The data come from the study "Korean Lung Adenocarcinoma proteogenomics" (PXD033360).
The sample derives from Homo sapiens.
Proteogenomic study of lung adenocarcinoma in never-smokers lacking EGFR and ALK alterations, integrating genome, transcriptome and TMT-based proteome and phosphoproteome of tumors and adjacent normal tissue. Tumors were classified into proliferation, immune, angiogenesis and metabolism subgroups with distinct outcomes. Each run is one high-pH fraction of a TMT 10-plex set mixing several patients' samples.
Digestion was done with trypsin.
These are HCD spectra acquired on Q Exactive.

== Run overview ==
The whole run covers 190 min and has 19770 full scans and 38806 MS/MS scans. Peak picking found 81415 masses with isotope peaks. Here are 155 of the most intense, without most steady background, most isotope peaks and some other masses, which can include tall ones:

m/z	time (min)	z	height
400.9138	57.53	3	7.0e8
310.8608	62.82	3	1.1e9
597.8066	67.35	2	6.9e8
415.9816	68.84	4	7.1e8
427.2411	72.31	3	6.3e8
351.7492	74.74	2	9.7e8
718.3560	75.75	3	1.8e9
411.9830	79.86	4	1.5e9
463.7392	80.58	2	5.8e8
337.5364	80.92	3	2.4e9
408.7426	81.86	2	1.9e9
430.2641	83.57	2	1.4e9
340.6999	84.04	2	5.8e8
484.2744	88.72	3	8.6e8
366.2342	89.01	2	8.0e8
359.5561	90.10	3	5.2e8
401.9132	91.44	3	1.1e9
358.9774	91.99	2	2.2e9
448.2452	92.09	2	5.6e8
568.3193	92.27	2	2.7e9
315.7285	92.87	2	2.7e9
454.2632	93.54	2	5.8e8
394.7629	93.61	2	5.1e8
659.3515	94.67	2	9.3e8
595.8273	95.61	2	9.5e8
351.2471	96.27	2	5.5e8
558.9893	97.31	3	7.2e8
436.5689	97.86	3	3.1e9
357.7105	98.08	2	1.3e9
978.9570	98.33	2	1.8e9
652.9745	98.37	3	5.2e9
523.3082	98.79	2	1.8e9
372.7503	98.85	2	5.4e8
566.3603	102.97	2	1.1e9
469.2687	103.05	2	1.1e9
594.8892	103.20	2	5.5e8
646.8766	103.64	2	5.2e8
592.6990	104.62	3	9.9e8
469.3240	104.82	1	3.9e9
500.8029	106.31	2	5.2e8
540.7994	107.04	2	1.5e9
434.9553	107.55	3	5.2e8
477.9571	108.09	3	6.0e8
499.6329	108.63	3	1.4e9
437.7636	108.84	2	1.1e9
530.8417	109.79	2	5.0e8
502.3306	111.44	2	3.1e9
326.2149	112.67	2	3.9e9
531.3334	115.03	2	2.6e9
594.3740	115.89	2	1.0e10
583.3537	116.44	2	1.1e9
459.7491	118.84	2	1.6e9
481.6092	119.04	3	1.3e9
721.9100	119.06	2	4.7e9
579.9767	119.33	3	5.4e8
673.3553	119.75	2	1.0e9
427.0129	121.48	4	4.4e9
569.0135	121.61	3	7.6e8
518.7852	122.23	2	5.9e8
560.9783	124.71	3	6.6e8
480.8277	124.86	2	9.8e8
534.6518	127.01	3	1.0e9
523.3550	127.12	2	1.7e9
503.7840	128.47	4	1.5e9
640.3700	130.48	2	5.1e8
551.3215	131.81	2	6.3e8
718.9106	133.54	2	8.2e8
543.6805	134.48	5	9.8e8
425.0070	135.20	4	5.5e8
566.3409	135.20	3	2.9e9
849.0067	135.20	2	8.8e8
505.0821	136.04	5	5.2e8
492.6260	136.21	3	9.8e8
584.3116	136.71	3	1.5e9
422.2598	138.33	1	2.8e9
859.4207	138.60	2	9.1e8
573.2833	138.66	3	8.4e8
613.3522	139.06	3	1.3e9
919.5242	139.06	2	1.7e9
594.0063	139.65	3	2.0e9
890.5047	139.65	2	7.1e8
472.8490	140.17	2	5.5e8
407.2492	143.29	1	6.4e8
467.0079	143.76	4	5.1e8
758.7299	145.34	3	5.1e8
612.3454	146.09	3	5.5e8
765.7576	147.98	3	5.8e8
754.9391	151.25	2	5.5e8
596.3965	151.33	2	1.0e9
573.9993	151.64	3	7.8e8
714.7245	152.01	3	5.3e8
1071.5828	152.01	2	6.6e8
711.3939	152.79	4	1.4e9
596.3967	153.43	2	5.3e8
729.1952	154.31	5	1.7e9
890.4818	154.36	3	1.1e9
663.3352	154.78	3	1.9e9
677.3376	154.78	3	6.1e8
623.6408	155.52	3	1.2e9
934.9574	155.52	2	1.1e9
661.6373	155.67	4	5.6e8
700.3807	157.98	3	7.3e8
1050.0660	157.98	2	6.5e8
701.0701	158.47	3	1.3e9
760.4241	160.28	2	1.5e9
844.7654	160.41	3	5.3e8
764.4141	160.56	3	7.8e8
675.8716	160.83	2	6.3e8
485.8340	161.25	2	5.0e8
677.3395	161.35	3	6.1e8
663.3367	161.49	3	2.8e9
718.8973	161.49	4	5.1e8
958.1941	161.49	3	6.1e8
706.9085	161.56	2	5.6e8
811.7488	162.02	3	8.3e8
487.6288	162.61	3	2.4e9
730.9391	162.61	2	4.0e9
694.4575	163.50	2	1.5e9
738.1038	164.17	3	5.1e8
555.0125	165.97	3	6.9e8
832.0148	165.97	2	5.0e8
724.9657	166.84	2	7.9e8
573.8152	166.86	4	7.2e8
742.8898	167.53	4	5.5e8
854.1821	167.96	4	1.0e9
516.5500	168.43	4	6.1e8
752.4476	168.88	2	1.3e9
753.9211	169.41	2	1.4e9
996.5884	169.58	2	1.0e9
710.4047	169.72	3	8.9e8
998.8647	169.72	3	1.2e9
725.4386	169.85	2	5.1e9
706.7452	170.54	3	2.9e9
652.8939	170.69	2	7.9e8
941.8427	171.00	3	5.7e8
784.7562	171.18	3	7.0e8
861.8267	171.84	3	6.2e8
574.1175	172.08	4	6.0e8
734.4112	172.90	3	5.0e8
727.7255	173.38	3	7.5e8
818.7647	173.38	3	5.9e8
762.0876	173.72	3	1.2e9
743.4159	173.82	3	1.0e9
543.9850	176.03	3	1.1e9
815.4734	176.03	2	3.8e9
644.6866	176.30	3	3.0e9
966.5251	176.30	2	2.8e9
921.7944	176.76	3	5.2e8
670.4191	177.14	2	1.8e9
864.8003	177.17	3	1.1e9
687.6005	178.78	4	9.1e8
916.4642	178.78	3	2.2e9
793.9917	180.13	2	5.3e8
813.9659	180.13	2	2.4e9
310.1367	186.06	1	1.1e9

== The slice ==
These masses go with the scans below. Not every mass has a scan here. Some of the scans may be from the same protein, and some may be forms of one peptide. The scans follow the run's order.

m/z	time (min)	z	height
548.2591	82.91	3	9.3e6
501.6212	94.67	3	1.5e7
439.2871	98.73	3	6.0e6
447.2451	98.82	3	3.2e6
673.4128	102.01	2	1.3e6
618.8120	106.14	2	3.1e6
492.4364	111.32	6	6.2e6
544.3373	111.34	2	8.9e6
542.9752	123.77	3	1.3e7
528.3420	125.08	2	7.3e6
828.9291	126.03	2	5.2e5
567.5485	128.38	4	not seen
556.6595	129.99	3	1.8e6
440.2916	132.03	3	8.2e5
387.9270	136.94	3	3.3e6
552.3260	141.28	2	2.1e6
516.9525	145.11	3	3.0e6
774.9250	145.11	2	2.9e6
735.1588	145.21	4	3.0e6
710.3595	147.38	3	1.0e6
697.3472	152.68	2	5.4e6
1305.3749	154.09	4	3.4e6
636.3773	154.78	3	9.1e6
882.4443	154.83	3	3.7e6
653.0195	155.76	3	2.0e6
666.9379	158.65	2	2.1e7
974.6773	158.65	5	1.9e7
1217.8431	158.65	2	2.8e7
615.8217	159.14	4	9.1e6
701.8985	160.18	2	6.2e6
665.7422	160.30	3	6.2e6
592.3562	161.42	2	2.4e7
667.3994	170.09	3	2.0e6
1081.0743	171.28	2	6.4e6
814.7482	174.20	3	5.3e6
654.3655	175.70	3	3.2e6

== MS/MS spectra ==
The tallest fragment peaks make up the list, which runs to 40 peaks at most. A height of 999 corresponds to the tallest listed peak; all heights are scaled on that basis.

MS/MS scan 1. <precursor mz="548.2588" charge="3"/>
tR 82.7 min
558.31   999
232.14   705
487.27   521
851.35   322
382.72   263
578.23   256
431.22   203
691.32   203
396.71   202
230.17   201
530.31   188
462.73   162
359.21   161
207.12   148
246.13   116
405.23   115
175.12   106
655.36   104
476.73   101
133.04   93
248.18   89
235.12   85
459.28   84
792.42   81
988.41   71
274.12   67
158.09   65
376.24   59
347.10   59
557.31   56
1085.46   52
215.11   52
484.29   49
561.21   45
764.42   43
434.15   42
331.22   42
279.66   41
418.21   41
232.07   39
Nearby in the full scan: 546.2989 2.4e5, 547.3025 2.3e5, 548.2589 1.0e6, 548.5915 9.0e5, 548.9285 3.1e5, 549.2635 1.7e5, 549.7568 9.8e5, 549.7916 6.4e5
Fragment matches:
y1 +R 175.12
y2 +G 232.14
y4 +AN(+0.98) 418.21
y5 +C(+57.02) 578.23
y6 +I 691.32
y7 +C(+57.02) 851.35
y8 +H 988.41
y9 +P 1085.46
b1 +(+229.16)-E 359.21
b2 +Q 487.27
b3 +A 558.31
b4 +P 655.36
b5 +H 792.42
b5²⁺ 396.71
b6²⁺ +C(+57.02) 476.73
y1-NH3 158.09
y2-NH3 215.11
y5-NH3 561.21
a1 331.22
a2 459.28
a3 530.31
a5 764.42
internal-PH-CO 207.12
internal-C(+57.02)A 232.07
internal-PH 235.12
internal-C(+57.02)I-CO 246.13
internal-C(+57.02)I 274.12
internal-C(+57.02)AN(+0.98) 347.10
internal-C(+57.02)IC(+57.02) 434.15
imm(C(cam)) 133.04
cleaved tag 230.17
Shortlist:
1. (+229.16)-EQAPHC(+57.02)IC(+57.02)AN(+0.98)GR, almost certain
Source protein: Alpha-2-macroglobulin (A2M, P01023)

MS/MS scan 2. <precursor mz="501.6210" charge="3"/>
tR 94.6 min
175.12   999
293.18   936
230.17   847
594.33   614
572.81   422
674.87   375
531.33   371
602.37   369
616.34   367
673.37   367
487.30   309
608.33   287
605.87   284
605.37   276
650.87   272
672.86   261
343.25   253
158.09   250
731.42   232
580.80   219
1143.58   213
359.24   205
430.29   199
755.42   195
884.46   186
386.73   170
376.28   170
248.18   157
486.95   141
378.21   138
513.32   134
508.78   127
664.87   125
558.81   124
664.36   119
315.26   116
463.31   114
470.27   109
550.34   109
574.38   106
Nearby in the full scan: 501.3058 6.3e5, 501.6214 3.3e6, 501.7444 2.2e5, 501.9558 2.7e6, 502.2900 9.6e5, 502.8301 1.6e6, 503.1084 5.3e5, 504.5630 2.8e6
Fragment matches:
y1 +R 175.12
y3 +AL 359.24
y4 +Q 487.30
y5 +E 616.34
y6²⁺ +R 386.73
y10²⁺ 580.80
b1 +(+229.16)-L 343.25
b2 +S 430.29
b3 +T 531.33
b4 +A 602.37
b5 +E 731.42
b7²⁺ +RE 508.78
b8²⁺ +Q 572.81
b9²⁺ +A 608.33
b10²⁺ +L 664.87
y1-NH3 158.09
y4-NH3 470.27
y6-NH3 755.42
y6-NH3²⁺ 378.21
y7-NH3 884.46
y10-NH3 1143.58
b3-H2O 513.32
a1 315.26
a4 574.38
cleaved tag 230.17
Shortlist:
1. (+229.16)-LSTAEREQALR, almost certain
Source protein: Coiled-coil domain-containing protein 22 (CCDC22, O60826)

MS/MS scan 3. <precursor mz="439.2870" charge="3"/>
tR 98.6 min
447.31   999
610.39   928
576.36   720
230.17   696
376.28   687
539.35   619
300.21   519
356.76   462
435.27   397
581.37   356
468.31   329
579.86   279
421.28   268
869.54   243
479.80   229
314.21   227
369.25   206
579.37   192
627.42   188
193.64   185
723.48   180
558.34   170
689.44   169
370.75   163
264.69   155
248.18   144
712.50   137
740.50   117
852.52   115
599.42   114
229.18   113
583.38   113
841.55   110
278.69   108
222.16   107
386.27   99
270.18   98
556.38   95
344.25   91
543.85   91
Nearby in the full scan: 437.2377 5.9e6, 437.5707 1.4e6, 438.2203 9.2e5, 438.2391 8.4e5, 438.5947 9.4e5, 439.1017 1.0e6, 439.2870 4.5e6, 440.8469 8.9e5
Fragment matches:
y1 +K(+229.16) 376.28
y2 +A 447.31
y3 +E 576.36
y4 +L 689.44
b1 +(+229.16)-R 386.27
b1²⁺ 193.64
b3 +VA 556.38
b3²⁺ 278.69
b4 +A 627.42
b4²⁺ 314.21
b5 +L 740.50
b5²⁺ 370.75
b6 +E 869.54
b6²⁺ 435.27
y3-H2O 558.34
b2-NH3 468.31
b3-NH3 539.35
b3-NH3²⁺ 270.18
b4-NH3 610.39
b5-NH3 723.48
b6-NH3 852.52
a4 599.42
a5 712.50
a6 841.55
cleaved tag 230.17
Shortlist:
1. (+229.16)-RVAALEAK(+229.16), almost certain
Source protein: Abscission/NoCut checkpoint regulator (ZFYVE19, Q96K21)

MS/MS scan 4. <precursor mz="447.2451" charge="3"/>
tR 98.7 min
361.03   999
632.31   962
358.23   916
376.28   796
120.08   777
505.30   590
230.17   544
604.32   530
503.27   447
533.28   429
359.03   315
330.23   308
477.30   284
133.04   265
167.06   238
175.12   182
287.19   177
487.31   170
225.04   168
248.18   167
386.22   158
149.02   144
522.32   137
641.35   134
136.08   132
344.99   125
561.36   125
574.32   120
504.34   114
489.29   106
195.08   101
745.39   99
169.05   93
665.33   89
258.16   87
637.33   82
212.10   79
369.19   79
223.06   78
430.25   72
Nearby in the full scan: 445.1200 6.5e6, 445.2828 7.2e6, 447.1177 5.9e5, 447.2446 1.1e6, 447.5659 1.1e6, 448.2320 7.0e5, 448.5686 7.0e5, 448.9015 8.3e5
Fragment matches:
y1 +K(+229.16) 376.28
y2 +Q 504.34
y3 +G 561.36
b1 +(+229.16)-G 287.19
b2 +A 358.23
b3 +F 505.30
b4 +C(+57.02) 665.33
y2-NH3 487.31
a2 330.23
a3 477.30
a4 637.33
imm(F) 120.08
imm(C(cam)) 133.04
cleaved tag 230.17
Shortlist:
1. (+229.16)-GAFC(+57.02)NGQK(+229.16), almost certain
Source protein: Inositol monophosphatase 1 (IMPA1, P29218)

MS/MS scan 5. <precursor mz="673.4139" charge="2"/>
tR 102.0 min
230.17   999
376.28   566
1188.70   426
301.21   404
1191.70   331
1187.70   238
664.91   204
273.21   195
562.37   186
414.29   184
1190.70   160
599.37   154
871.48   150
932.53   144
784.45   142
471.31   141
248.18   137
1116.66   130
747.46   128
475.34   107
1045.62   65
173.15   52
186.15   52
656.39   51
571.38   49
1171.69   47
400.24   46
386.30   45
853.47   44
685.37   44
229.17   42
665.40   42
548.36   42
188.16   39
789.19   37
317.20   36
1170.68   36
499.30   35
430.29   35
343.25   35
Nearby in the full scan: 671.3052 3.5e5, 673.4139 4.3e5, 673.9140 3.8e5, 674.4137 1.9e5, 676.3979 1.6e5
Fragment matches:
y1 +K(+229.16) 376.28
y2 +V 475.34
y3 +S 562.37
y5 +GQ 747.46
y7 +GQ 932.53
y8 +L 1045.62
b1 +(+229.16)-A 301.21
b2 +L 414.29
b3 +G 471.31
b4 +Q 599.37
b5 +G 656.39
b6 +Q 784.45
b7 +S 871.48
b7-H2O 853.47
a1 273.21
a2 386.30
a4 571.38
cleaved tag 230.17
Shortlist:
1. (+229.16)-ALGQGQSVK(+229.16), almost certain
Source protein: Nicotinamide/nicotinic acid mononucleotide adenylyltransferase 3 (NMNAT3, Q96T66)

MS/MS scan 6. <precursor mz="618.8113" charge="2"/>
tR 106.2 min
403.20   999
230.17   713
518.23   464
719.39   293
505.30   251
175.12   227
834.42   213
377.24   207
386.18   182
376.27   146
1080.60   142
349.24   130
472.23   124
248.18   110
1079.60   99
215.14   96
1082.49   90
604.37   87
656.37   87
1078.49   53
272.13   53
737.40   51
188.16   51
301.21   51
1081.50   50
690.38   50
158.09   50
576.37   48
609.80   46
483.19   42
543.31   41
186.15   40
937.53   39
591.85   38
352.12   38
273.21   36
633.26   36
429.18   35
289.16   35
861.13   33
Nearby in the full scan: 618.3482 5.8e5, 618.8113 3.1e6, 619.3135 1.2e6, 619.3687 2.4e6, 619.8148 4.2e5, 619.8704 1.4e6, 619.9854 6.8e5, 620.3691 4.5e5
Fragment matches:
y1 +R 175.12
y2 +N 289.16
y3 +N 403.20
y4 +N(+0.98) 518.23
y5 +D 633.26
b1 +(+229.16)-F 377.24
b2 +Q 505.30
b3 +V 604.37
b4 +D 719.39
b5 +N(+0.98) 834.42
y1-NH3 158.09
y2-NH3 272.13
y3-NH3 386.18
a1 349.24
a3 576.37
prec-H2O²⁺ 609.80
cleaved tag 230.17
Shortlist:
1. (+229.16)-FQVDN(+0.98)NNR, almost certain
Source protein: Alpha-2-macroglobulin (A2M, P01023)

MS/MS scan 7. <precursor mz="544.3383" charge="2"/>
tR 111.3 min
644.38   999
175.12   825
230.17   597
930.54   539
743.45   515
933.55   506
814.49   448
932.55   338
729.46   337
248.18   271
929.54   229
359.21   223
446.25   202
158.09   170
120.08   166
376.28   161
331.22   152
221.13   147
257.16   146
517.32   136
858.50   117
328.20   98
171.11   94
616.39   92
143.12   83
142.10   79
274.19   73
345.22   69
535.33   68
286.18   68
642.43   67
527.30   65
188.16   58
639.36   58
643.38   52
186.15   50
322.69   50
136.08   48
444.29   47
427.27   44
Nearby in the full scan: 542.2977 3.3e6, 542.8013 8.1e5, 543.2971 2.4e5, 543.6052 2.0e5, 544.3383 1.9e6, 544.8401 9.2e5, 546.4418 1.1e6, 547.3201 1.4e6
Fragment matches:
y1 +R 175.12
y2 +V 274.19
y3 +A 345.22
y4 +V 444.29
y6 +VV 642.43
y7 +S 729.46
b1 +(+229.16)-E 359.21
b2 +S 446.25
b4 +VV 644.38
b5 +V 743.45
b6 +A 814.49
y1-NH3 158.09
y2-NH3 257.16
y3-NH3 328.20
y4-NH3 427.27
b3-H2O 527.30
a1 331.22
a3 517.32
a4 616.39
prec-H2O²⁺ 535.33
internal-VA-CO 143.12
internal-VA 171.11
internal-SVV 286.18
cleaved tag 230.17
Shortlist:
1. (+229.16)-ESVVVAVR, almost certain
Source protein: Diacylglycerol lipase-beta (DAGLB, Q8NCG7)

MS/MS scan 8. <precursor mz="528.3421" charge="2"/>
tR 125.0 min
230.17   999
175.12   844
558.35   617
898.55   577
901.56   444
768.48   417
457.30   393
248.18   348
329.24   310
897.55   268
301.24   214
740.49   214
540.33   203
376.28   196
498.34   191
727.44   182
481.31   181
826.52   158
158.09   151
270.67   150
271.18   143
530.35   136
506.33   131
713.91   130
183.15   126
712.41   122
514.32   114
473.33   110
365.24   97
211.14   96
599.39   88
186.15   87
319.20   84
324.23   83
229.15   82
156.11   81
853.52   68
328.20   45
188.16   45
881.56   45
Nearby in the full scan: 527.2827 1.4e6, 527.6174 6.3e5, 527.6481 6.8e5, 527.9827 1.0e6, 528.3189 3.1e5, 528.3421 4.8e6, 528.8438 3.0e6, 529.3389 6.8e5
Fragment matches:
y1 +R 175.12
y4 +PLL 498.34
y5 +T 599.39
y6 +Q 727.44
b1 +(+229.16)-V 329.24
b2 +Q 457.30
b3 +T 558.35
b5 +PL 768.48
b6 +L 881.56
y1-NH3 158.09
y2-NH3 271.18
y4-NH3 481.31
b3-H2O 540.33
a1 301.24
a3 530.35
a5 740.49
internal-PL-CO 183.15
internal-PL 211.14
internal-PLL 324.23
cleaved tag 230.17
Shortlist:
1. (+229.16)-VQTPLLR, almost certain
Source protein: Septin-9 (SEPTIN9, Q9UHD8)

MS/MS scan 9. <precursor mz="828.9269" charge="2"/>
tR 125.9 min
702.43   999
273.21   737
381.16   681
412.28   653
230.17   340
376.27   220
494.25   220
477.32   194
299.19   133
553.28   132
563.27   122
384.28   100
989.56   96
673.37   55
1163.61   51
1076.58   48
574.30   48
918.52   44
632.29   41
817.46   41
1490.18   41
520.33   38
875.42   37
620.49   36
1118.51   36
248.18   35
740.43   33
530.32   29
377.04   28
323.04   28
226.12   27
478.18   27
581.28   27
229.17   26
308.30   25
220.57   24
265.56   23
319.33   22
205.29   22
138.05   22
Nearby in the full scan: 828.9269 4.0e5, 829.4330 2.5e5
Fragment matches:
y1 +K(+229.16) 376.27
y2 +T 477.32
y4 +PQ 702.43
y5 +D 817.46
y6 +T 918.52
y7 +A 989.56
y8 +S 1076.58
y9 +S 1163.61
b1 +(+229.16)-C(+47.98) 381.16
b2 +L 494.25
b3 +S 581.28
b3-H2O 563.27
a3 553.28
internal-PQ 226.12
cleaved tag 230.17
Shortlist:
1. (+229.16)-C(+47.98)LSSATDPQTK(+229.16), highly likely
Source protein: Protein transport protein Sec31A (SEC31A, O94979)

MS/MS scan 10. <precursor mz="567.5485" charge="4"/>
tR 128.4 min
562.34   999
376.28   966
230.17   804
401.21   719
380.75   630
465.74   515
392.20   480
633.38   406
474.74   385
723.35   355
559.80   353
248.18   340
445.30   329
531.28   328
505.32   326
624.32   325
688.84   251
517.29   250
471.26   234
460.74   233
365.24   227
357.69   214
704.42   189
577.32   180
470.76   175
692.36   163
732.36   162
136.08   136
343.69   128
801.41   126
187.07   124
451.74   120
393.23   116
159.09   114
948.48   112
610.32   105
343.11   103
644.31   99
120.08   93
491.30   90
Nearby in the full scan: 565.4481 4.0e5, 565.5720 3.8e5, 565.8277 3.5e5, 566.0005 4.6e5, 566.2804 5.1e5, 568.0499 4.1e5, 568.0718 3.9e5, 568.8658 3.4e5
Fragment matches:
y1 +K(+229.16) 376.28
y2 +E 505.32
y3 +G 562.34
y4 +A 633.38
y5 +A 704.42
b1 +(+229.16)-Y 393.23
b3 +PS 577.32
b4²⁺ +H 357.69
b5 +S 801.41
b5²⁺ 401.21
b6 +F 948.48
b6²⁺ 474.74
b7²⁺ +I 531.28
b8²⁺ +G 559.80
b9²⁺ +E 624.32
b10²⁺ +E 688.84
b11²⁺ +S 732.36
b5-H2O²⁺ 392.20
b6-H2O²⁺ 465.74
b11-H2O²⁺ 723.35
a1 365.24
internal-GE 187.07
imm(F) 120.08
imm(Y) 136.08
cleaved tag 230.17
Shortlist:
1. (+229.16)-YPSHSFIGEESVAAGEK(+229.16) via the M+1 peak, almost certain
Source protein: Inositol monophosphatase 1 (IMPA1, P29218)

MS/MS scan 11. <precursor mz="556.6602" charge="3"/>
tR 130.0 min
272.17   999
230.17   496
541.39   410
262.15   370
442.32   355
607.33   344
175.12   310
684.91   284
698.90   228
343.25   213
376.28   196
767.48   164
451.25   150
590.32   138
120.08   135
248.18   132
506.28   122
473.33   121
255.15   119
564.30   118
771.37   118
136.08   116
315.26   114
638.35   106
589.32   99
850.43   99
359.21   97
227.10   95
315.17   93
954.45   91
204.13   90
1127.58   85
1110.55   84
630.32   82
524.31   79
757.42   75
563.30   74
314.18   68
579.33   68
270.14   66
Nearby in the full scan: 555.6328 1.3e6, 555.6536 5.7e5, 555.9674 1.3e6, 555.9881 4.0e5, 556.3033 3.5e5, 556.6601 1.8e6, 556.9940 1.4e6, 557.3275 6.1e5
Fragment matches:
y1 +R 175.12
y2 +P 272.17
y8²⁺ 451.25
y10 +PE 1127.58
y10²⁺ 564.30
b1 +(+229.16)-L 343.25
b2 +V 442.32
b3 +V 541.39
b5 +PE 767.48
b11²⁺ 698.90
y2-NH3 255.15
y7-NH3 771.37
y10-NH3 1110.55
a1 315.26
internal-PE 227.10
cleaved tag 230.17
Shortlist:
1. (+229.16)-LVVPELSSRGEPR, almost certain
Source protein: Coiled-coil domain-containing protein 22 (CCDC22, O60826)

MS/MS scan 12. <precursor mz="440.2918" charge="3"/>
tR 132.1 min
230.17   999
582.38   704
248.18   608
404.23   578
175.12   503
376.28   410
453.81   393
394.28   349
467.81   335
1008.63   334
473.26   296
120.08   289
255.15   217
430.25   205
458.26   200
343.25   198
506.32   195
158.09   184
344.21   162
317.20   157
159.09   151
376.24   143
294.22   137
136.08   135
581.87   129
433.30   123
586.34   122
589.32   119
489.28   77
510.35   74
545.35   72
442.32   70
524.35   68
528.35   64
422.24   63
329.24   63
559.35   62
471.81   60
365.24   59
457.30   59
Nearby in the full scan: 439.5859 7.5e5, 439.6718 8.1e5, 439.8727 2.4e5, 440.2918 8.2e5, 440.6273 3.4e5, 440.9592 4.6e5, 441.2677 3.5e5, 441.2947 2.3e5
Fragment matches:
y1 +R 175.12
b1²⁺ +(+229.16)-K(+229.16) 294.22
b3²⁺ +LS 394.28
b4²⁺ +F 467.81
b5²⁺ +L 524.35
y1-NH3 158.09
y2-NH3 255.15
imm(F) 120.08
cleaved tag 230.17
Shortlist:
1. (+229.16)-K(+229.16)LSFLPR, almost certain
Source protein: Ribosome biogenesis protein BOP1 (BOP1, Q14137)

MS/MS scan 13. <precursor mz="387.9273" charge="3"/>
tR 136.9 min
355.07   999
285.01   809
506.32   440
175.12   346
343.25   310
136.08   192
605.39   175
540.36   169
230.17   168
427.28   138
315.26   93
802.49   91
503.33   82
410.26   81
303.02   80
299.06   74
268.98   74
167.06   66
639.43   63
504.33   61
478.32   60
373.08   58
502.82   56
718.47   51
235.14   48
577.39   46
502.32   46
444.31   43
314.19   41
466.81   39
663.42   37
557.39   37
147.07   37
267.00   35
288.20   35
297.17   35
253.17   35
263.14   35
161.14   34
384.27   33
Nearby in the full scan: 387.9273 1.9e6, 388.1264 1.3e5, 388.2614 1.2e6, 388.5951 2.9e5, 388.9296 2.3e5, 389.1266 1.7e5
Fragment matches:
y1 +R 175.12
y3 +LR 444.31
y4 +L 557.39
y6²⁺ +YV 410.26
b1 +(+229.16)-I 343.25
b2 +Y 506.32
b3 +V 605.39
b4 +L 718.47
y2-NH3 314.19
y3-NH3 427.28
y4-NH3 540.36
y5-NH3 639.43
y6-NH3 802.49
a1 315.26
a2 478.32
a3 577.39
internal-YV-CO 235.14
internal-YV 263.14
imm(Y) 136.08
cleaved tag 230.17
Shortlist:
1. (+229.16)-IYVLLRR, almost certain
Source protein: Enhancer of rudimentary homolog (ERH, P84090)

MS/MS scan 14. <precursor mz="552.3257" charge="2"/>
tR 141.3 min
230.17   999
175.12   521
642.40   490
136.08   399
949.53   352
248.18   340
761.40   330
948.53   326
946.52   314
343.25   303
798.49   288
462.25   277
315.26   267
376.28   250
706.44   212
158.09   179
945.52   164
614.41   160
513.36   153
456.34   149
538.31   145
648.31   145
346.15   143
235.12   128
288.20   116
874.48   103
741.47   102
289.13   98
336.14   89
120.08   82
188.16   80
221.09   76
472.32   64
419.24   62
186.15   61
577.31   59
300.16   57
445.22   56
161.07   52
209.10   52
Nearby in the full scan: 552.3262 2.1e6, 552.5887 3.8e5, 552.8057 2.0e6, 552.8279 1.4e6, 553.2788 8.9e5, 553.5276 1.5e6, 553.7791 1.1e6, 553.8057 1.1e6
Fragment matches:
y1 +R 175.12
y4 +VGM 462.25
y6 +GE 648.31
y7 +L 761.40
b1 +(+229.16)-I 343.25
b2 +L 456.34
b3 +G 513.36
b4 +E 642.40
b5 +V 741.47
b6 +G 798.49
y1-NH3 158.09
y2-NH3 289.13
y3-NH3 346.15
y4-NH3 445.22
a1 315.26
a4 614.41
internal-LGE 300.16
cleaved tag 230.17
Shortlist:
1. (+229.16)-ILGEVGMR, almost certain
Source protein: Peroxidasin homolog (PXDN, Q92626)

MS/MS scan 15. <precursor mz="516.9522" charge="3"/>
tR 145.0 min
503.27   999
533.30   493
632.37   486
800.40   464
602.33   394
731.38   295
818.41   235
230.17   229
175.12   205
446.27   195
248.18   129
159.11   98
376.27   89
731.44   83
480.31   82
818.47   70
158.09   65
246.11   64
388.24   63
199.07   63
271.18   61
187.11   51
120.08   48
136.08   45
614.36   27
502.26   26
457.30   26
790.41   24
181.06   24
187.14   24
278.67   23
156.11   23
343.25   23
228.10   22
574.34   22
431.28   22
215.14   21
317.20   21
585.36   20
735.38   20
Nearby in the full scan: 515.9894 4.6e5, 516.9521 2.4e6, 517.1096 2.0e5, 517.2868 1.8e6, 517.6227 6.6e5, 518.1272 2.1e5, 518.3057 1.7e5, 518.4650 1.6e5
Fragment matches:
y1 +R 175.12
y4 +GTL 446.27
y5 +S 533.30
y6 +V 632.37
y7 +V 731.44
y8 +S 818.47
b1 +(+229.16)-S 317.20
b2 +A 388.24
b3 +D 503.27
b4 +V 602.33
b5 +E 731.38
b6 +S 818.41
y1-NH3 158.09
y2-NH3 271.18
y6-H2O 614.36
b6-H2O 800.40
a4 574.34
a6 790.41
internal-SV-CO 159.11
internal-SV 187.11
internal-TL-CO 187.14
internal-TL 215.14
internal-SGT-H2O 228.10
internal-SGT 246.11
cleaved tag 230.17
Shortlist:
1. (+229.16)-SADVESVVSGTLR, almost certain
Source protein: Delta-1-pyrroline-5-carboxylate dehydrogenase, mitochondrial (ALDH4A1, P30038)

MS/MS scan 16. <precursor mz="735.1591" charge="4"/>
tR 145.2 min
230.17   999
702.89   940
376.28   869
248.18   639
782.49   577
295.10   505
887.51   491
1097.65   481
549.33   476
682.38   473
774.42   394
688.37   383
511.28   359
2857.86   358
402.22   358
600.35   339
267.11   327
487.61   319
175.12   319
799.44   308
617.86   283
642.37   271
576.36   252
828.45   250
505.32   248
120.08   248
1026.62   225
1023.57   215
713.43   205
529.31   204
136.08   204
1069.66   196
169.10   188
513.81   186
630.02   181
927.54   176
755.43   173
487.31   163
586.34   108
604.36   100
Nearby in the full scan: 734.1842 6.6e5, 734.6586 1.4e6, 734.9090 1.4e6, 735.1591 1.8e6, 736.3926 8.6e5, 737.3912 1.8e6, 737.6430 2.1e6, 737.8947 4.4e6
Fragment matches:
y1 +K(+229.16) 376.28
y2 +E 505.32
y3 +A 576.36
b6 927.54
b7 +V 1026.62
b7²⁺ 513.81
b8 +A 1097.65
b8²⁺ 549.33
b9²⁺ +H 617.86
b10²⁺ +E 682.38
b12²⁺ +P(+15.99)A 774.42
y2-H2O 487.31
a8 1069.66
cleaved tag 230.17
Shortlist:
1. (+229.16)-RLEGELVAHEP(+15.99)AIQNVLDMAEK(+229.16) via the M+1 peak, more likely than not
2. (+229.16)-RLEGELVAHEPAIQNVLDM(+15.99)AEK(+229.16) via the M+1 peak, less likely
Source protein: Spectrin alpha chain, erythrocytic 1 (SPTA1, P02549)

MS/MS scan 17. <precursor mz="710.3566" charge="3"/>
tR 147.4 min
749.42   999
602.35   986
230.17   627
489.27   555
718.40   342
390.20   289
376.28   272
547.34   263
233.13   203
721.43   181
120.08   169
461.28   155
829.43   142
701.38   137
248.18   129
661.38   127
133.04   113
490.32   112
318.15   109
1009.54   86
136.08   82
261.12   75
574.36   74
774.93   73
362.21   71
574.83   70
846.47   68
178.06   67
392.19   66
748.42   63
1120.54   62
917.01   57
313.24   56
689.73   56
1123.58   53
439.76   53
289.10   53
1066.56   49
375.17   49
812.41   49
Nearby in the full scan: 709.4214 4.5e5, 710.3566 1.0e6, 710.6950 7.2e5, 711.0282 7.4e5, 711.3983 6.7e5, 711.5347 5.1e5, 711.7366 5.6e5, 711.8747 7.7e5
Fragment matches:
y1 +K(+229.16) 376.28
y2 +N 490.32
y3 +G 547.34
y4 +N 661.38
y5 +G 718.40
y9 1120.54
b1 +(+229.16)-C(+57.02) 390.20
b2 +V 489.27
b3 +L 602.35
b4 +F 749.42
b6 +PY 1009.54
b7 +G 1066.56
b8 +G 1123.58
y5-NH3 701.38
y6-NH3 829.43
a1 362.21
a2 461.28
a3 574.36
a4 721.43
internal-PY-CO 233.13
internal-PY 261.12
internal-C(+57.02)Q 289.10
internal-PYG 318.15
internal-PYGG 375.17
imm(F) 120.08
imm(C(cam)) 133.04
imm(Y) 136.08
cleaved tag 230.17
Shortlist:
1. (+229.16)-C(+57.02)VLFPYGGC(+57.02)QGNGNK(+229.16), highly likely
Source protein: Protein AMBP (AMBP, P02760)

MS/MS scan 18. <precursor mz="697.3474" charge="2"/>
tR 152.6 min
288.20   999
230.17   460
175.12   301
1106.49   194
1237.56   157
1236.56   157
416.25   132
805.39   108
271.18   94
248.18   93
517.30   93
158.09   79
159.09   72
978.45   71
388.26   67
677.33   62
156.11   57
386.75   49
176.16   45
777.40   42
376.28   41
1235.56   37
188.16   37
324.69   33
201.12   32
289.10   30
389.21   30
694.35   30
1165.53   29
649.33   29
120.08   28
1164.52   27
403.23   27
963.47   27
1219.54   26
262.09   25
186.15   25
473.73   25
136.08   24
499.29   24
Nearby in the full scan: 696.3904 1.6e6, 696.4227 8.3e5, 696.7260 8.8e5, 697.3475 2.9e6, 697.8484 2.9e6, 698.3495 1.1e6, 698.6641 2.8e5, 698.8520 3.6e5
Fragment matches:
y1 +R 175.12
y2 +L 288.20
y3 +D 403.23
y7 978.45
b1 +(+229.16)-W 416.25
b2 +T 517.30
b3 +C(+57.02) 677.33
b4 +Q 805.39
b6 +WD 1106.49
y1-NH3 158.09
y2-NH3 271.18
b2-H2O 499.29
a1 388.26
a3 649.33
a4 777.40
internal-TC(+57.02) 262.09
internal-C(+57.02)Q 289.10
imm(W) 159.09
cleaved tag 230.17
Shortlist:
1. (+229.16)-WTC(+57.02)QWDLR, almost certain
Source protein: Plexin-B2 (PLXNB2, O15031)

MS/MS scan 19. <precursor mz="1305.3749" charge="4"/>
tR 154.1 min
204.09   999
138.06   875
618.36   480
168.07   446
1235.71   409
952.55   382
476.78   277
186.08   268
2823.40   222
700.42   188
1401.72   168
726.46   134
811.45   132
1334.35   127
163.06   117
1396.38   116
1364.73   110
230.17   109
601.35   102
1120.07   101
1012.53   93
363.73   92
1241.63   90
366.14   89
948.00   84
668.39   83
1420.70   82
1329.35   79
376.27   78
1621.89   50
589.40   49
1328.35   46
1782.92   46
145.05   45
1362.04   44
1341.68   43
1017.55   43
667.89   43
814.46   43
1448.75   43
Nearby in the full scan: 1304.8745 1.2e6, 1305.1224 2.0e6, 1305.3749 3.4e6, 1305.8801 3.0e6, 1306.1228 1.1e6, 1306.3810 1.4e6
Fragment matches: -
Shortlist: no reliable match

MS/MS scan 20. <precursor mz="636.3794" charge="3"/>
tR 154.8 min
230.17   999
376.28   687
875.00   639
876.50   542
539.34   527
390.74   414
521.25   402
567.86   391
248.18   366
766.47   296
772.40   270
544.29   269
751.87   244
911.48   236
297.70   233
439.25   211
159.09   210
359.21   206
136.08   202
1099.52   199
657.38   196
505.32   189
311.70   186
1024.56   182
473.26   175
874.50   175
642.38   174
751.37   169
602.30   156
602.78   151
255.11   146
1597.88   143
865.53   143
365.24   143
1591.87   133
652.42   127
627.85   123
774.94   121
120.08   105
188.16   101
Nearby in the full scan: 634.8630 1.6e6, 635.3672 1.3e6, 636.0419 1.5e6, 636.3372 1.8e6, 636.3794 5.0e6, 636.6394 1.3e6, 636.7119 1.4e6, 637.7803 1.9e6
Fragment matches:
y1 +K(+229.16) 376.28
y2 +Y 539.34
y3 +I 652.42
y4 +N 766.47
y5 +V 865.53
y7²⁺ +RL 567.86
b1 +(+229.16)-E 359.21
b2 +N 473.26
b3 +A 544.29
b4 +I 657.38
b5 +D 772.40
b9²⁺ 627.85
b6-NH3 911.48
b7-NH3 1024.56
imm(Y) 136.08
cleaved tag 230.17
Shortlist:
1. (+229.16)-ENAIDRLVNIYK(+229.16) via the M+1 peak, almost certain
Source protein: 5'-3' exoribonuclease 2 (XRN2, Q9H0D6)

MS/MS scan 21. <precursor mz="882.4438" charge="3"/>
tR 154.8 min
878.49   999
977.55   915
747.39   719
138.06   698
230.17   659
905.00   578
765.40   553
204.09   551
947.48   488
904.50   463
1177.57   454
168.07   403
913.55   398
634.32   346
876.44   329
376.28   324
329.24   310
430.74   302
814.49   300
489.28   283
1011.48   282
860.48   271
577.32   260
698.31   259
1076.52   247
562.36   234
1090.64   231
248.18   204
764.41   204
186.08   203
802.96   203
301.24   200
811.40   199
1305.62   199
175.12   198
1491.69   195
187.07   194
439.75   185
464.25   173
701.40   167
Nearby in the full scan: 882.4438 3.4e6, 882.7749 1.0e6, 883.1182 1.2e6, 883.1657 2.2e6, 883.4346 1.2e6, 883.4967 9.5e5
Fragment matches:
y1 +R 175.12
y4 +TST 464.25
y6 +SM(+15.99) 698.31
y7 +I 811.40
y9 +AE 1011.48
b3 +(+229.16)-M(+15.99)TV 577.32
b5 +ST 765.40
b6 +L 878.49
b7 +V 977.55
b8 +L 1090.64
y6-CH4SO 634.32
y9-CH4SO 947.48
y10-CH4SO 1076.52
y11-CH4SO 1177.57
y13-CH4SO 1305.62
y15-CH4SO 1491.69
b5-CH4SO 701.40
b5-H2O 747.39
b6-CH4SO 814.49
b6-H2O 860.48
b7-CH4SO 913.55
prec-H2O³⁺ 876.44
cleaved tag 230.17
Shortlist:
1. (+229.16)-M(+15.99)TVSTLVLGEGATEAEISM(+15.99)TSTR, highly likely
Source protein: Protein AMBP (AMBP, P02760)

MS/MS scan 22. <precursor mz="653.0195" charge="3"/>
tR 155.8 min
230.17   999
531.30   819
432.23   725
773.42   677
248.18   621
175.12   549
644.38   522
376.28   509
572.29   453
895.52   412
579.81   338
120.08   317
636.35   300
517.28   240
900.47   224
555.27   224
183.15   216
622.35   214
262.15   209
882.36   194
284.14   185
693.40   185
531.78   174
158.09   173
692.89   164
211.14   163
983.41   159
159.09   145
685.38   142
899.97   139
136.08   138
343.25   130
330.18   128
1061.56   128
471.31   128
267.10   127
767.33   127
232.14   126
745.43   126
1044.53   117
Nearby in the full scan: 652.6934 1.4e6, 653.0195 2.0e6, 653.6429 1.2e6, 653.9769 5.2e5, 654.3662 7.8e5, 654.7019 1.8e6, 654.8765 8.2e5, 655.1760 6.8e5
Fragment matches:
y1 +R 175.12
y4 +PWN 572.29
y5 +L 685.38
y7 +PL 895.52
b8 1061.56
b9²⁺ +P 579.81
b10²⁺ +L 636.35
b11²⁺ +L 692.89
y1-NH3 158.09
y4-NH3 555.27
b8-NH3 1044.53
imm(F) 120.08
imm(W) 159.09
cleaved tag 230.17
b11²⁺ 13C 693.40
Shortlist:
1. (+229.16)-FDRGVGAEPLLPWNR via the M+1 peak, about even
Source protein: 5'-3' exoribonuclease 2 (XRN2, Q9H0D6), if the peptide is right

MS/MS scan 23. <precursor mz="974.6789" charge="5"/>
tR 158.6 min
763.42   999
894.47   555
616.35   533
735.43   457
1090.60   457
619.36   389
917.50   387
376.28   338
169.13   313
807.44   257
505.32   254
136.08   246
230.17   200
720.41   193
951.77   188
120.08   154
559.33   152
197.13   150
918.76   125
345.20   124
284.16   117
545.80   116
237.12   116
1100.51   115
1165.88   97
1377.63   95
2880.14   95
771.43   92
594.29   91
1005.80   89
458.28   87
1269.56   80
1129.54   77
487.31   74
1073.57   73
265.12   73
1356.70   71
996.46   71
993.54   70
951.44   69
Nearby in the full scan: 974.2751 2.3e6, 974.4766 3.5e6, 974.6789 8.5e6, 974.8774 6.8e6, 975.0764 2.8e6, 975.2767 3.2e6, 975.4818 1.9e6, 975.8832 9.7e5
Fragment matches:
y1 +K(+229.16) 376.28
y2 +E 505.32
y3 +N 619.36
y4 +T 720.41
y5 +S 807.44
y6 +S 894.47
y7 +V 993.54
y8 +P 1090.60
y8²⁺ 545.80
b1 +(+229.16)-D 345.20
b2 +L 458.28
b3 +T 559.33
b4 +G 616.35
b5 +F 763.42
b7 +PG 917.50
b11 1356.70
b27³⁺ 1100.51
y2-H2O 487.31
y8-NH3 1073.57
a5 735.43
internal-PV-CO 169.13
internal-PV 197.13
internal-TY-CO 237.12
internal-TY 265.12
internal-PVS 284.16
internal-PGPLND 594.29
imm(F) 120.08
imm(Y) 136.08
cleaved tag 230.17
Shortlist:
1. (+229.16)-DLTGFPGPLNDQDNEDC(+57.02)INRHNVYIN(+0.98)GITYTPVSSTNEK(+229.16) via the M+2 peak, about even
2. (+229.16)-DLTGFPGPLNDQDNEDC(+57.02)INRHNVYINGITYTPVSSTNEK(+229.16) via the M+3 peak, less likely
3. (+229.16)-DLTGFPGPLNDQDNEDC(+57.02)INRHN(+0.98)VYINGITYTPVSSTNEK(+229.16) via the M+2 peak, less likely
4. (+229.16)-DLTGFPGPLNDQDN(+0.98)EDC(+57.02)INRHNVYINGITYTPVSSTNEK(+229.16) via the M+2 peak, less likely
Source protein: Alpha-2-macroglobulin (A2M, P01023), if the peptide is right

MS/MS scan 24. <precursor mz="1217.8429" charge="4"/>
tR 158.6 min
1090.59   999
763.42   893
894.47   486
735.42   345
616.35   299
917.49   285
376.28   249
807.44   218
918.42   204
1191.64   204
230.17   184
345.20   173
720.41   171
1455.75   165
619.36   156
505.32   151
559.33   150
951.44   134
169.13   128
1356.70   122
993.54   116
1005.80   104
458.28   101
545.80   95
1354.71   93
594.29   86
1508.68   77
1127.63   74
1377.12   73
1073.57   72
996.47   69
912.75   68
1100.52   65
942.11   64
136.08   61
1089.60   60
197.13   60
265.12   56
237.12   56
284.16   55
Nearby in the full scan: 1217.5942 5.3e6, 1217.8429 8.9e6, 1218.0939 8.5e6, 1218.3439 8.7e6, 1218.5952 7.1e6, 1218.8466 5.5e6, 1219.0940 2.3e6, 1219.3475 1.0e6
Fragment matches:
y1 +K(+229.16) 376.28
y2 +E 505.32
y3 +N 619.36
y4 +T 720.41
y5 +S 807.44
y6 +S 894.47
y7 +V 993.54
y8 +P 1090.59
y8²⁺ 545.80
y9 +T 1191.64
y10 +Y 1354.71
y11 +T 1455.75
b1 +(+229.16)-D 345.20
b2 +L 458.28
b3 +T 559.33
b4 +G 616.35
b5 +F 763.42
b7 +PG 917.49
b9 +PL 1127.63
b11 +ND 1356.70
b22²⁺ 1377.12
b22³⁺ 918.42
b23³⁺ +V 951.44
b24³⁺ +Y 1005.80
b27³⁺ +ING 1100.52
y8-NH3 1073.57
a5 735.42
internal-PV-CO 169.13
internal-PV 197.13
internal-TY-CO 237.12
internal-TY 265.12
internal-PVS 284.16
internal-PGPLND 594.29
imm(Y) 136.08
cleaved tag 230.17
Shortlist:
1. (+229.16)-DLTGFPGPLNDQDNEDC(+57.02)INRHN(+0.98)VYINGITYTPVSSTNEK(+229.16) via the M+1 peak, less likely
2. (+229.16)-DLTGFPGPLNDQDN(+0.98)EDC(+57.02)INRHNVYINGITYTPVSSTNEK(+229.16) via the M+1 peak, less likely
3. (+229.16)-DLTGFPGPLNDQDNEDC(+57.02)IN(+0.98)RHNVYINGITYTPVSSTNEK(+229.16) via the M+1 peak, less likely
4. (+229.16)-DLTGFPGPLNDQDNEDC(+57.02)INRHNVYIN(+0.98)GITYTPVSSTNEK(+229.16) via the M+1 peak, less likely
Source protein: Alpha-2-macroglobulin (A2M, P01023)

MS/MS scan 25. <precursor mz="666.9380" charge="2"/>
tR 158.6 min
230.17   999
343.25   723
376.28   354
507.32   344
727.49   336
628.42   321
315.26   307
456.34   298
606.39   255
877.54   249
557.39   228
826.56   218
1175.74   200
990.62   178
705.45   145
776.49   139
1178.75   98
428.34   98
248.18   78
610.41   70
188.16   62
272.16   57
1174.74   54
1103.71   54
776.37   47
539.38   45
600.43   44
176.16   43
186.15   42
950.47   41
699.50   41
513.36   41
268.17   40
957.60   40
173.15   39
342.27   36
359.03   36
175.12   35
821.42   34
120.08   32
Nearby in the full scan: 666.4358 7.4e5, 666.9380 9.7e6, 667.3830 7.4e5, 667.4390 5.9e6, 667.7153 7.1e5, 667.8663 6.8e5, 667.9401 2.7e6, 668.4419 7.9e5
Fragment matches:
y1 +K(+229.16) 376.28
y2 +M 507.32
y3 +V 606.39
y4 +V 705.45
y5 +A 776.49
y6 +T 877.54
y7 +I 990.62
b1 +(+229.16)-L 343.25
b2 +I 456.34
b3 +T 557.39
b4 +A 628.42
b5 +V 727.49
b6 +V 826.56
b7 +M 957.60
b3-H2O 539.38
b4-H2O 610.41
a1 315.26
a2 428.34
a4 600.43
a5 699.50
internal-TAV 272.16
cleaved tag 230.17
Shortlist:
1. (+229.16)-LITAVVMK(+229.16), almost certain
Source protein: Protein transport protein Sec31A (SEC31A, O94979)

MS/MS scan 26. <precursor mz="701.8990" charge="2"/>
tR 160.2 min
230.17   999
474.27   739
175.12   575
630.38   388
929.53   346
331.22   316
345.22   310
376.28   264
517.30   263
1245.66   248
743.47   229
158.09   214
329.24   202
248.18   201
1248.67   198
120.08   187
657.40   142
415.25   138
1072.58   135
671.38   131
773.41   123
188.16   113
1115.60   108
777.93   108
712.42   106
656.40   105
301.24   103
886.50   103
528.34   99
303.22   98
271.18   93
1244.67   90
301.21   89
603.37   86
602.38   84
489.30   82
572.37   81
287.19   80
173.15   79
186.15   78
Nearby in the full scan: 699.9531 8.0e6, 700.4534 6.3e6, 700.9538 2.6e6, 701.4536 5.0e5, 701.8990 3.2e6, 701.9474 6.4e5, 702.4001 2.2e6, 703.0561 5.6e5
Fragment matches:
y1 +R 175.12
y3 +GL 345.22
y4 +E 474.27
y7 +LAD 773.41
y8 +L 886.50
y9 +W 1072.58
b1 +(+229.16)-T 331.22
b2 +W 517.30
b3 +L 630.38
b4 +L 743.47
b6 +AD 929.53
b8 +EG 1115.60
y1-NH3 158.09
y2-NH3 271.18
a1 303.22
a2 489.30
cleaved tag 230.17
Shortlist:
1. (+229.16)-TWLLADEGLR, almost certain
Source protein: RNA polymerase II-associated protein 1 (RPAP1, Q9BWH6)

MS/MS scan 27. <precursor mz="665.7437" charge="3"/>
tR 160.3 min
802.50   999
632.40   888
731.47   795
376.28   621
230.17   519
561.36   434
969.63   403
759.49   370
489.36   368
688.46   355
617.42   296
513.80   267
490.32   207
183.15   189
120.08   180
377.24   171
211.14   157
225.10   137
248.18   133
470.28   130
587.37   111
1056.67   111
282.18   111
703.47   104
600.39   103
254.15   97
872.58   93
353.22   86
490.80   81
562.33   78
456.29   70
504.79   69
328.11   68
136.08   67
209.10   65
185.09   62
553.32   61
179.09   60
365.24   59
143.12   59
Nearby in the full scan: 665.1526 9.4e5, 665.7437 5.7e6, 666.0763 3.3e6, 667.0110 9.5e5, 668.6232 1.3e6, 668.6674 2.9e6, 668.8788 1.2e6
Fragment matches:
y1 +K(+229.16) 376.28
y2 +L 489.36
y3 +Q 617.42
y4 +A 688.46
y5 +A 759.49
y6 +L 872.58
y7 +P 969.63
y8 +S 1056.67
b1 +(+229.16)-F 377.24
b2 +L 490.32
b3 +A 561.36
b4 +A 632.40
b5 +V 731.47
b6 +A 802.50
b7²⁺ +H 470.28
b8²⁺ +S 513.80
b9²⁺ +P 562.33
y3-NH3 600.39
b8-H2O²⁺ 504.79
b9-H2O²⁺ 553.32
a5 703.47
internal-PL-CO 183.15
internal-SP 185.09
internal-AH 209.10
internal-PL 211.14
internal-HS 225.10
internal-PLA 282.18
internal-PLAA 353.22
imm(F) 120.08
cleaved tag 230.17
Shortlist:
1. (+229.16)-FLAAVAHSPLAAQLK(+229.16), almost certain
Source protein: Helicase MOV-10 (MOV10, Q9HCE1)

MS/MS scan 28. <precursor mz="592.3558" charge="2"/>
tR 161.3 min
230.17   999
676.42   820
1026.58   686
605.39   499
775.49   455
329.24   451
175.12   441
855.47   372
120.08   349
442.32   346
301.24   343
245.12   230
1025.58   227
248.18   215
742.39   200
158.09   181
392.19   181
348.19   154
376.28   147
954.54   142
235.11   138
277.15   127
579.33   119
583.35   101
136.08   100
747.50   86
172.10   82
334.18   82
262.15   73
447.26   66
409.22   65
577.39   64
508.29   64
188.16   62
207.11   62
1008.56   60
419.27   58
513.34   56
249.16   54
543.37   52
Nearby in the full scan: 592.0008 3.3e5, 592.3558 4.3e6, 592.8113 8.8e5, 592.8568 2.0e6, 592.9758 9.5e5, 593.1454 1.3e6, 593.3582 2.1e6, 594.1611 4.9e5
Fragment matches:
y1 +R 175.12
y2 +S 262.15
y3 +F 409.22
y4 +V 508.29
y5 +A 579.33
y6 +Y 742.39
y7 +L 855.47
b1 +(+229.16)-V 329.24
b2 +L 442.32
b3 +Y 605.39
b4 +A 676.42
b5 +V 775.49
y1-NH3 158.09
y2-NH3 245.12
y3-NH3 392.19
a1 301.24
a3 577.39
a5 747.50
prec-H2O²⁺ 583.35
internal-YA-CO 207.11
internal-YA 235.11
internal-LY-CO 249.16
internal-LY 277.15
internal-YAV 334.18
internal-LYA 348.19
internal-LYAV 447.26
imm(F) 120.08
imm(Y) 136.08
cleaved tag 230.17
Shortlist:
1. (+229.16)-VLYAVFSR, almost certain
Source protein: Plexin-B2 (PLXNB2, O15031)

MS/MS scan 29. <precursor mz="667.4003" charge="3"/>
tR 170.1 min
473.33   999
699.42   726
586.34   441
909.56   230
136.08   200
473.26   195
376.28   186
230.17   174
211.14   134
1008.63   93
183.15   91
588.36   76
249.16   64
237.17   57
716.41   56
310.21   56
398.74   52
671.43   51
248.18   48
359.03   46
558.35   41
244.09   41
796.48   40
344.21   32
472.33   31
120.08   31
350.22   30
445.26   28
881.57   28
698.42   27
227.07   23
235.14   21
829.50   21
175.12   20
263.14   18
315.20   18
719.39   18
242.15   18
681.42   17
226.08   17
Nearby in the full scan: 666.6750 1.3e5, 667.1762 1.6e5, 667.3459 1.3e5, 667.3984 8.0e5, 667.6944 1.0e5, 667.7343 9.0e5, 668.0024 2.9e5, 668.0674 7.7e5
Fragment matches:
y1 +K(+229.16) 376.28
y2 +P 473.33
y2²⁺ 237.17
y3 +D 588.36
y4 +Q 716.41
y5 +I 829.50
b1 +(+229.16)-N 344.21
b2 +E 473.26
b3 +L 586.34
b4 +I 699.42
b5 +P 796.48
b6 +L 909.56
b7 +V 1008.63
b4-H2O 681.42
a2 445.26
a3 558.35
a4 671.43
a6 881.57
internal-IP-CO 183.15
internal-IP 211.14
internal-VY-CO 235.14
internal-IQ 242.15
internal-QD 244.09
internal-VY 263.14
internal-PLV 310.21
imm(Y) 136.08
cleaved tag 230.17
Shortlist:
1. (+229.16)-NELIPLVYIQDPK(+229.16), almost certain
Source protein: Alpha-2-macroglobulin (A2M, P01023)

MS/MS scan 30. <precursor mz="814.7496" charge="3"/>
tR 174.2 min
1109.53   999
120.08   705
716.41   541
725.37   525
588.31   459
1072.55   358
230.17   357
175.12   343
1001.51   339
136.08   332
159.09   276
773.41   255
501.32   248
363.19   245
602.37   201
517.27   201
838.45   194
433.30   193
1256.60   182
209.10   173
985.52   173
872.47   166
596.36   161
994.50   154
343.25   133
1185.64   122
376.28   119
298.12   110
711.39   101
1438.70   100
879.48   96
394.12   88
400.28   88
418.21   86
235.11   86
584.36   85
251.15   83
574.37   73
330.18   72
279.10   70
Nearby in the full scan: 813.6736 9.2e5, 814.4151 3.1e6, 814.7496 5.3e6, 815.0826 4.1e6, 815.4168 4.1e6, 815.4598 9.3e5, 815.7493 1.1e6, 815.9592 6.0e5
Fragment matches:
y1 +R 175.12
y3 +QD 418.21
y4 +V 517.27
y5 +A 588.31
y6 +H 725.37
y6²⁺ 363.19
y7 +I 838.45
y8 +F 985.52
y9 +S 1072.55
y10 +L 1185.64
b1 +(+229.16)-L 343.25
b2 +G 400.28
b3 +T 501.32
b4 +T 602.37
b5 +N 716.41
b6 +Y 879.48
b7 +D 994.50
b8 +D 1109.53
b9 +F 1256.60
b4-H2O 584.36
b11-H2O 1438.70
a4 574.37
internal-HA 209.10
internal-SF 235.11
internal-IH 251.15
internal-YD 279.10
internal-YDD 394.12
imm(F) 120.08
imm(Y) 136.08
cleaved tag 230.17
Shortlist:
1. (+229.16)-LGTTNYDDFLSFIHAVQDR via the M+1 peak, highly likely

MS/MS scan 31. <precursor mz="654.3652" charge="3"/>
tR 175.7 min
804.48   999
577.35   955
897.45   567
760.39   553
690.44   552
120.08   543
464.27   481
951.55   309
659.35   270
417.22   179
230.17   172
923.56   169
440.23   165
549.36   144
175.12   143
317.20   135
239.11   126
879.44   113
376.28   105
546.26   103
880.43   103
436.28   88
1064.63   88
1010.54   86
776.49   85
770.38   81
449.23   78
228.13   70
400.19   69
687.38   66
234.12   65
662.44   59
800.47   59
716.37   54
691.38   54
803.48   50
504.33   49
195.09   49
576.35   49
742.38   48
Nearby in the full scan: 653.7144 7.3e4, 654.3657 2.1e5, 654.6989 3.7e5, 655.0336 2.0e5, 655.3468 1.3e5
Fragment matches:
y1 +R 175.12
y3 +NQ 417.22
y4 +E 546.26
y5 +L 659.35
y6 +T 760.39
y7 +H 897.45
y7²⁺ 449.23
y8 +I 1010.54
b1 +(+229.16)-S 317.20
b2 +F 464.27
b3 +L 577.35
b4 +I 690.44
b5 +N 804.48
b6 +F 951.55
b7 +I 1064.63
y3-NH3 400.19
y6-H2O 742.38
y7-H2O 879.44
y7-NH3 880.43
y7-H2O²⁺ 440.23
a2 436.28
a3 549.36
a4 662.44
a5 776.49
a6 923.56
internal-IN 228.13
internal-HT 239.11
imm(F) 120.08
cleaved tag 230.17
Shortlist:
1. (+229.16)-SFLINFIHTLENQR, almost certain
Source protein: Plexin-B2 (PLXNB2, O15031)

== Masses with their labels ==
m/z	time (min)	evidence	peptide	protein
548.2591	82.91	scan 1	(+229.16)-EQAPHC(+57.02)IC(+57.02)AN(+0.98)GR	A2M
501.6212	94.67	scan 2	(+229.16)-LSTAEREQALR	CCDC22
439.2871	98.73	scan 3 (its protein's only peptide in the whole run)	(+229.16)-RVAALEAK(+229.16)	ZFYVE19 (rests on one peptide)
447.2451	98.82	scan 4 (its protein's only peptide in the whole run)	(+229.16)-GAFC(+57.02)NGQK(+229.16)	IMPA1 (rests on one peptide)
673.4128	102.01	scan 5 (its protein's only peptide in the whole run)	(+229.16)-ALGQGQSVK(+229.16)	NMNAT3 (rests on one peptide)
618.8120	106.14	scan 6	(+229.16)-FQVDN(+0.98)NNR	A2M
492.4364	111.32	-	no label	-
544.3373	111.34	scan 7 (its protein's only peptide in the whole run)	(+229.16)-ESVVVAVR	DAGLB (rests on one peptide)
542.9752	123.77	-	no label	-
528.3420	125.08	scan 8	(+229.16)-VQTPLLR	SEPTIN9
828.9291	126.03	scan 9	(+229.16)-C(+47.98)LSSATDPQTK(+229.16)	SEC31A
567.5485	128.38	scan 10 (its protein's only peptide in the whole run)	(+229.16)-YPSHSFIGEESVAAGEK(+229.16) via the M+1 peak	IMPA1 (rests on one peptide)
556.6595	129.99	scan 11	(+229.16)-LVVPELSSRGEPR	CCDC22
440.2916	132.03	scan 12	(+229.16)-K(+229.16)LSFLPR	BOP1
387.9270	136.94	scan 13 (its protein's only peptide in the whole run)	(+229.16)-IYVLLRR	ERH (rests on one peptide)
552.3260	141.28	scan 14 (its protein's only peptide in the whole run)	(+229.16)-ILGEVGMR	PXDN (rests on one peptide)
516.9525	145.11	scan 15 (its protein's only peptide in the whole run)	(+229.16)-SADVESVVSGTLR	ALDH4A1 (rests on one peptide)
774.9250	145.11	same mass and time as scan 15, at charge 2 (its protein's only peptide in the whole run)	(+229.16)-SADVESVVSGTLR	ALDH4A1 (rests on one peptide)
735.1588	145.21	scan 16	(+229.16)-RLEGELVAHEP(+15.99)AIQNVLDMAEK(+229.16) via the M+1 peak (site uncertain)	SPTA1
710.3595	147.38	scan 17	(+229.16)-C(+57.02)VLFPYGGC(+57.02)QGNGNK(+229.16)	AMBP
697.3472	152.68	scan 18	(+229.16)-WTC(+57.02)QWDLR	PLXNB2
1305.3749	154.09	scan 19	no label	-
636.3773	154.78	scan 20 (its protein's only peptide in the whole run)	(+229.16)-ENAIDRLVNIYK(+229.16) via the M+1 peak	XRN2 (rests on one peptide)
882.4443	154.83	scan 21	(+229.16)-M(+15.99)TVSTLVLGEGATEAEISM(+15.99)TSTR	AMBP
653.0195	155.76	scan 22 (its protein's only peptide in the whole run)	(+229.16)-FDRGVGAEPLLPWNR via the M+1 peak (only a guess)	XRN2, if the peptide is right (rests on one peptide)
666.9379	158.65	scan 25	(+229.16)-LITAVVMK(+229.16)	SEC31A
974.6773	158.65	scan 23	(+229.16)-DLTGFPGPLNDQDNEDC(+57.02)INRHNVYIN(+0.98)GITYTPVSSTNEK(+229.16) via the M+2 peak (only a guess)	A2M, if the peptide is right
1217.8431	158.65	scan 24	(+229.16)-DLTGFPGPLNDQDNEDC(+57.02)INRHN(+0.98)VYINGITYTPVSSTNEK(+229.16) via the M+1 peak (uncertain)	A2M
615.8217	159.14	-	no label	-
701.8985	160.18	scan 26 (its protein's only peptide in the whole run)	(+229.16)-TWLLADEGLR	RPAP1 (rests on one peptide)
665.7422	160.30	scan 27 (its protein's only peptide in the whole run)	(+229.16)-FLAAVAHSPLAAQLK(+229.16)	MOV10 (rests on one peptide)
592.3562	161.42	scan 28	(+229.16)-VLYAVFSR	PLXNB2
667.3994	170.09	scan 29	(+229.16)-NELIPLVYIQDPK(+229.16)	A2M
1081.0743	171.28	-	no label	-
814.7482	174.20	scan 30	(+229.16)-LGTTNYDDFLSFIHAVQDR via the M+1 peak	-
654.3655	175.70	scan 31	(+229.16)-SFLINFIHTLENQR	PLXNB2

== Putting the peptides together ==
- Scans 1, 6, 24 and 29: 4 peptides of Alpha-2-macroglobulin (A2M, P01023). These scans cover residues 159-171, 626-664, 842-853 and 1290-1297 of its 1474 residues. Scan 23 may belong here too.
- Scans 2 and 11: 2 peptides of Coiled-coil domain-containing protein 22 (CCDC22, O60826). These scans cover residues 169-181 and 374-384 of its 627 residues.
- Scans 4 and 10: 2 peptides of Inositol monophosphatase 1 (IMPA1, P29218). These scans cover residues 62-78 and 138-145 of its 277 residues.
- Scans 9 and 25: 2 peptides of Protein transport protein Sec31A (SEC31A, O94979). These scans cover residues 628-635 and 1130-1140 of its 1220 residues.
- Scans 17 and 21: 2 peptides of Protein AMBP (AMBP, P02760). These scans cover residues 63-85 and 312-326 of its 352 residues.
- Scans 18, 28 and 31: 3 peptides of Plexin-B2 (PLXNB2, O15031). These scans cover residues 292-299, 635-642 and 1327-1340 of its 1838 residues.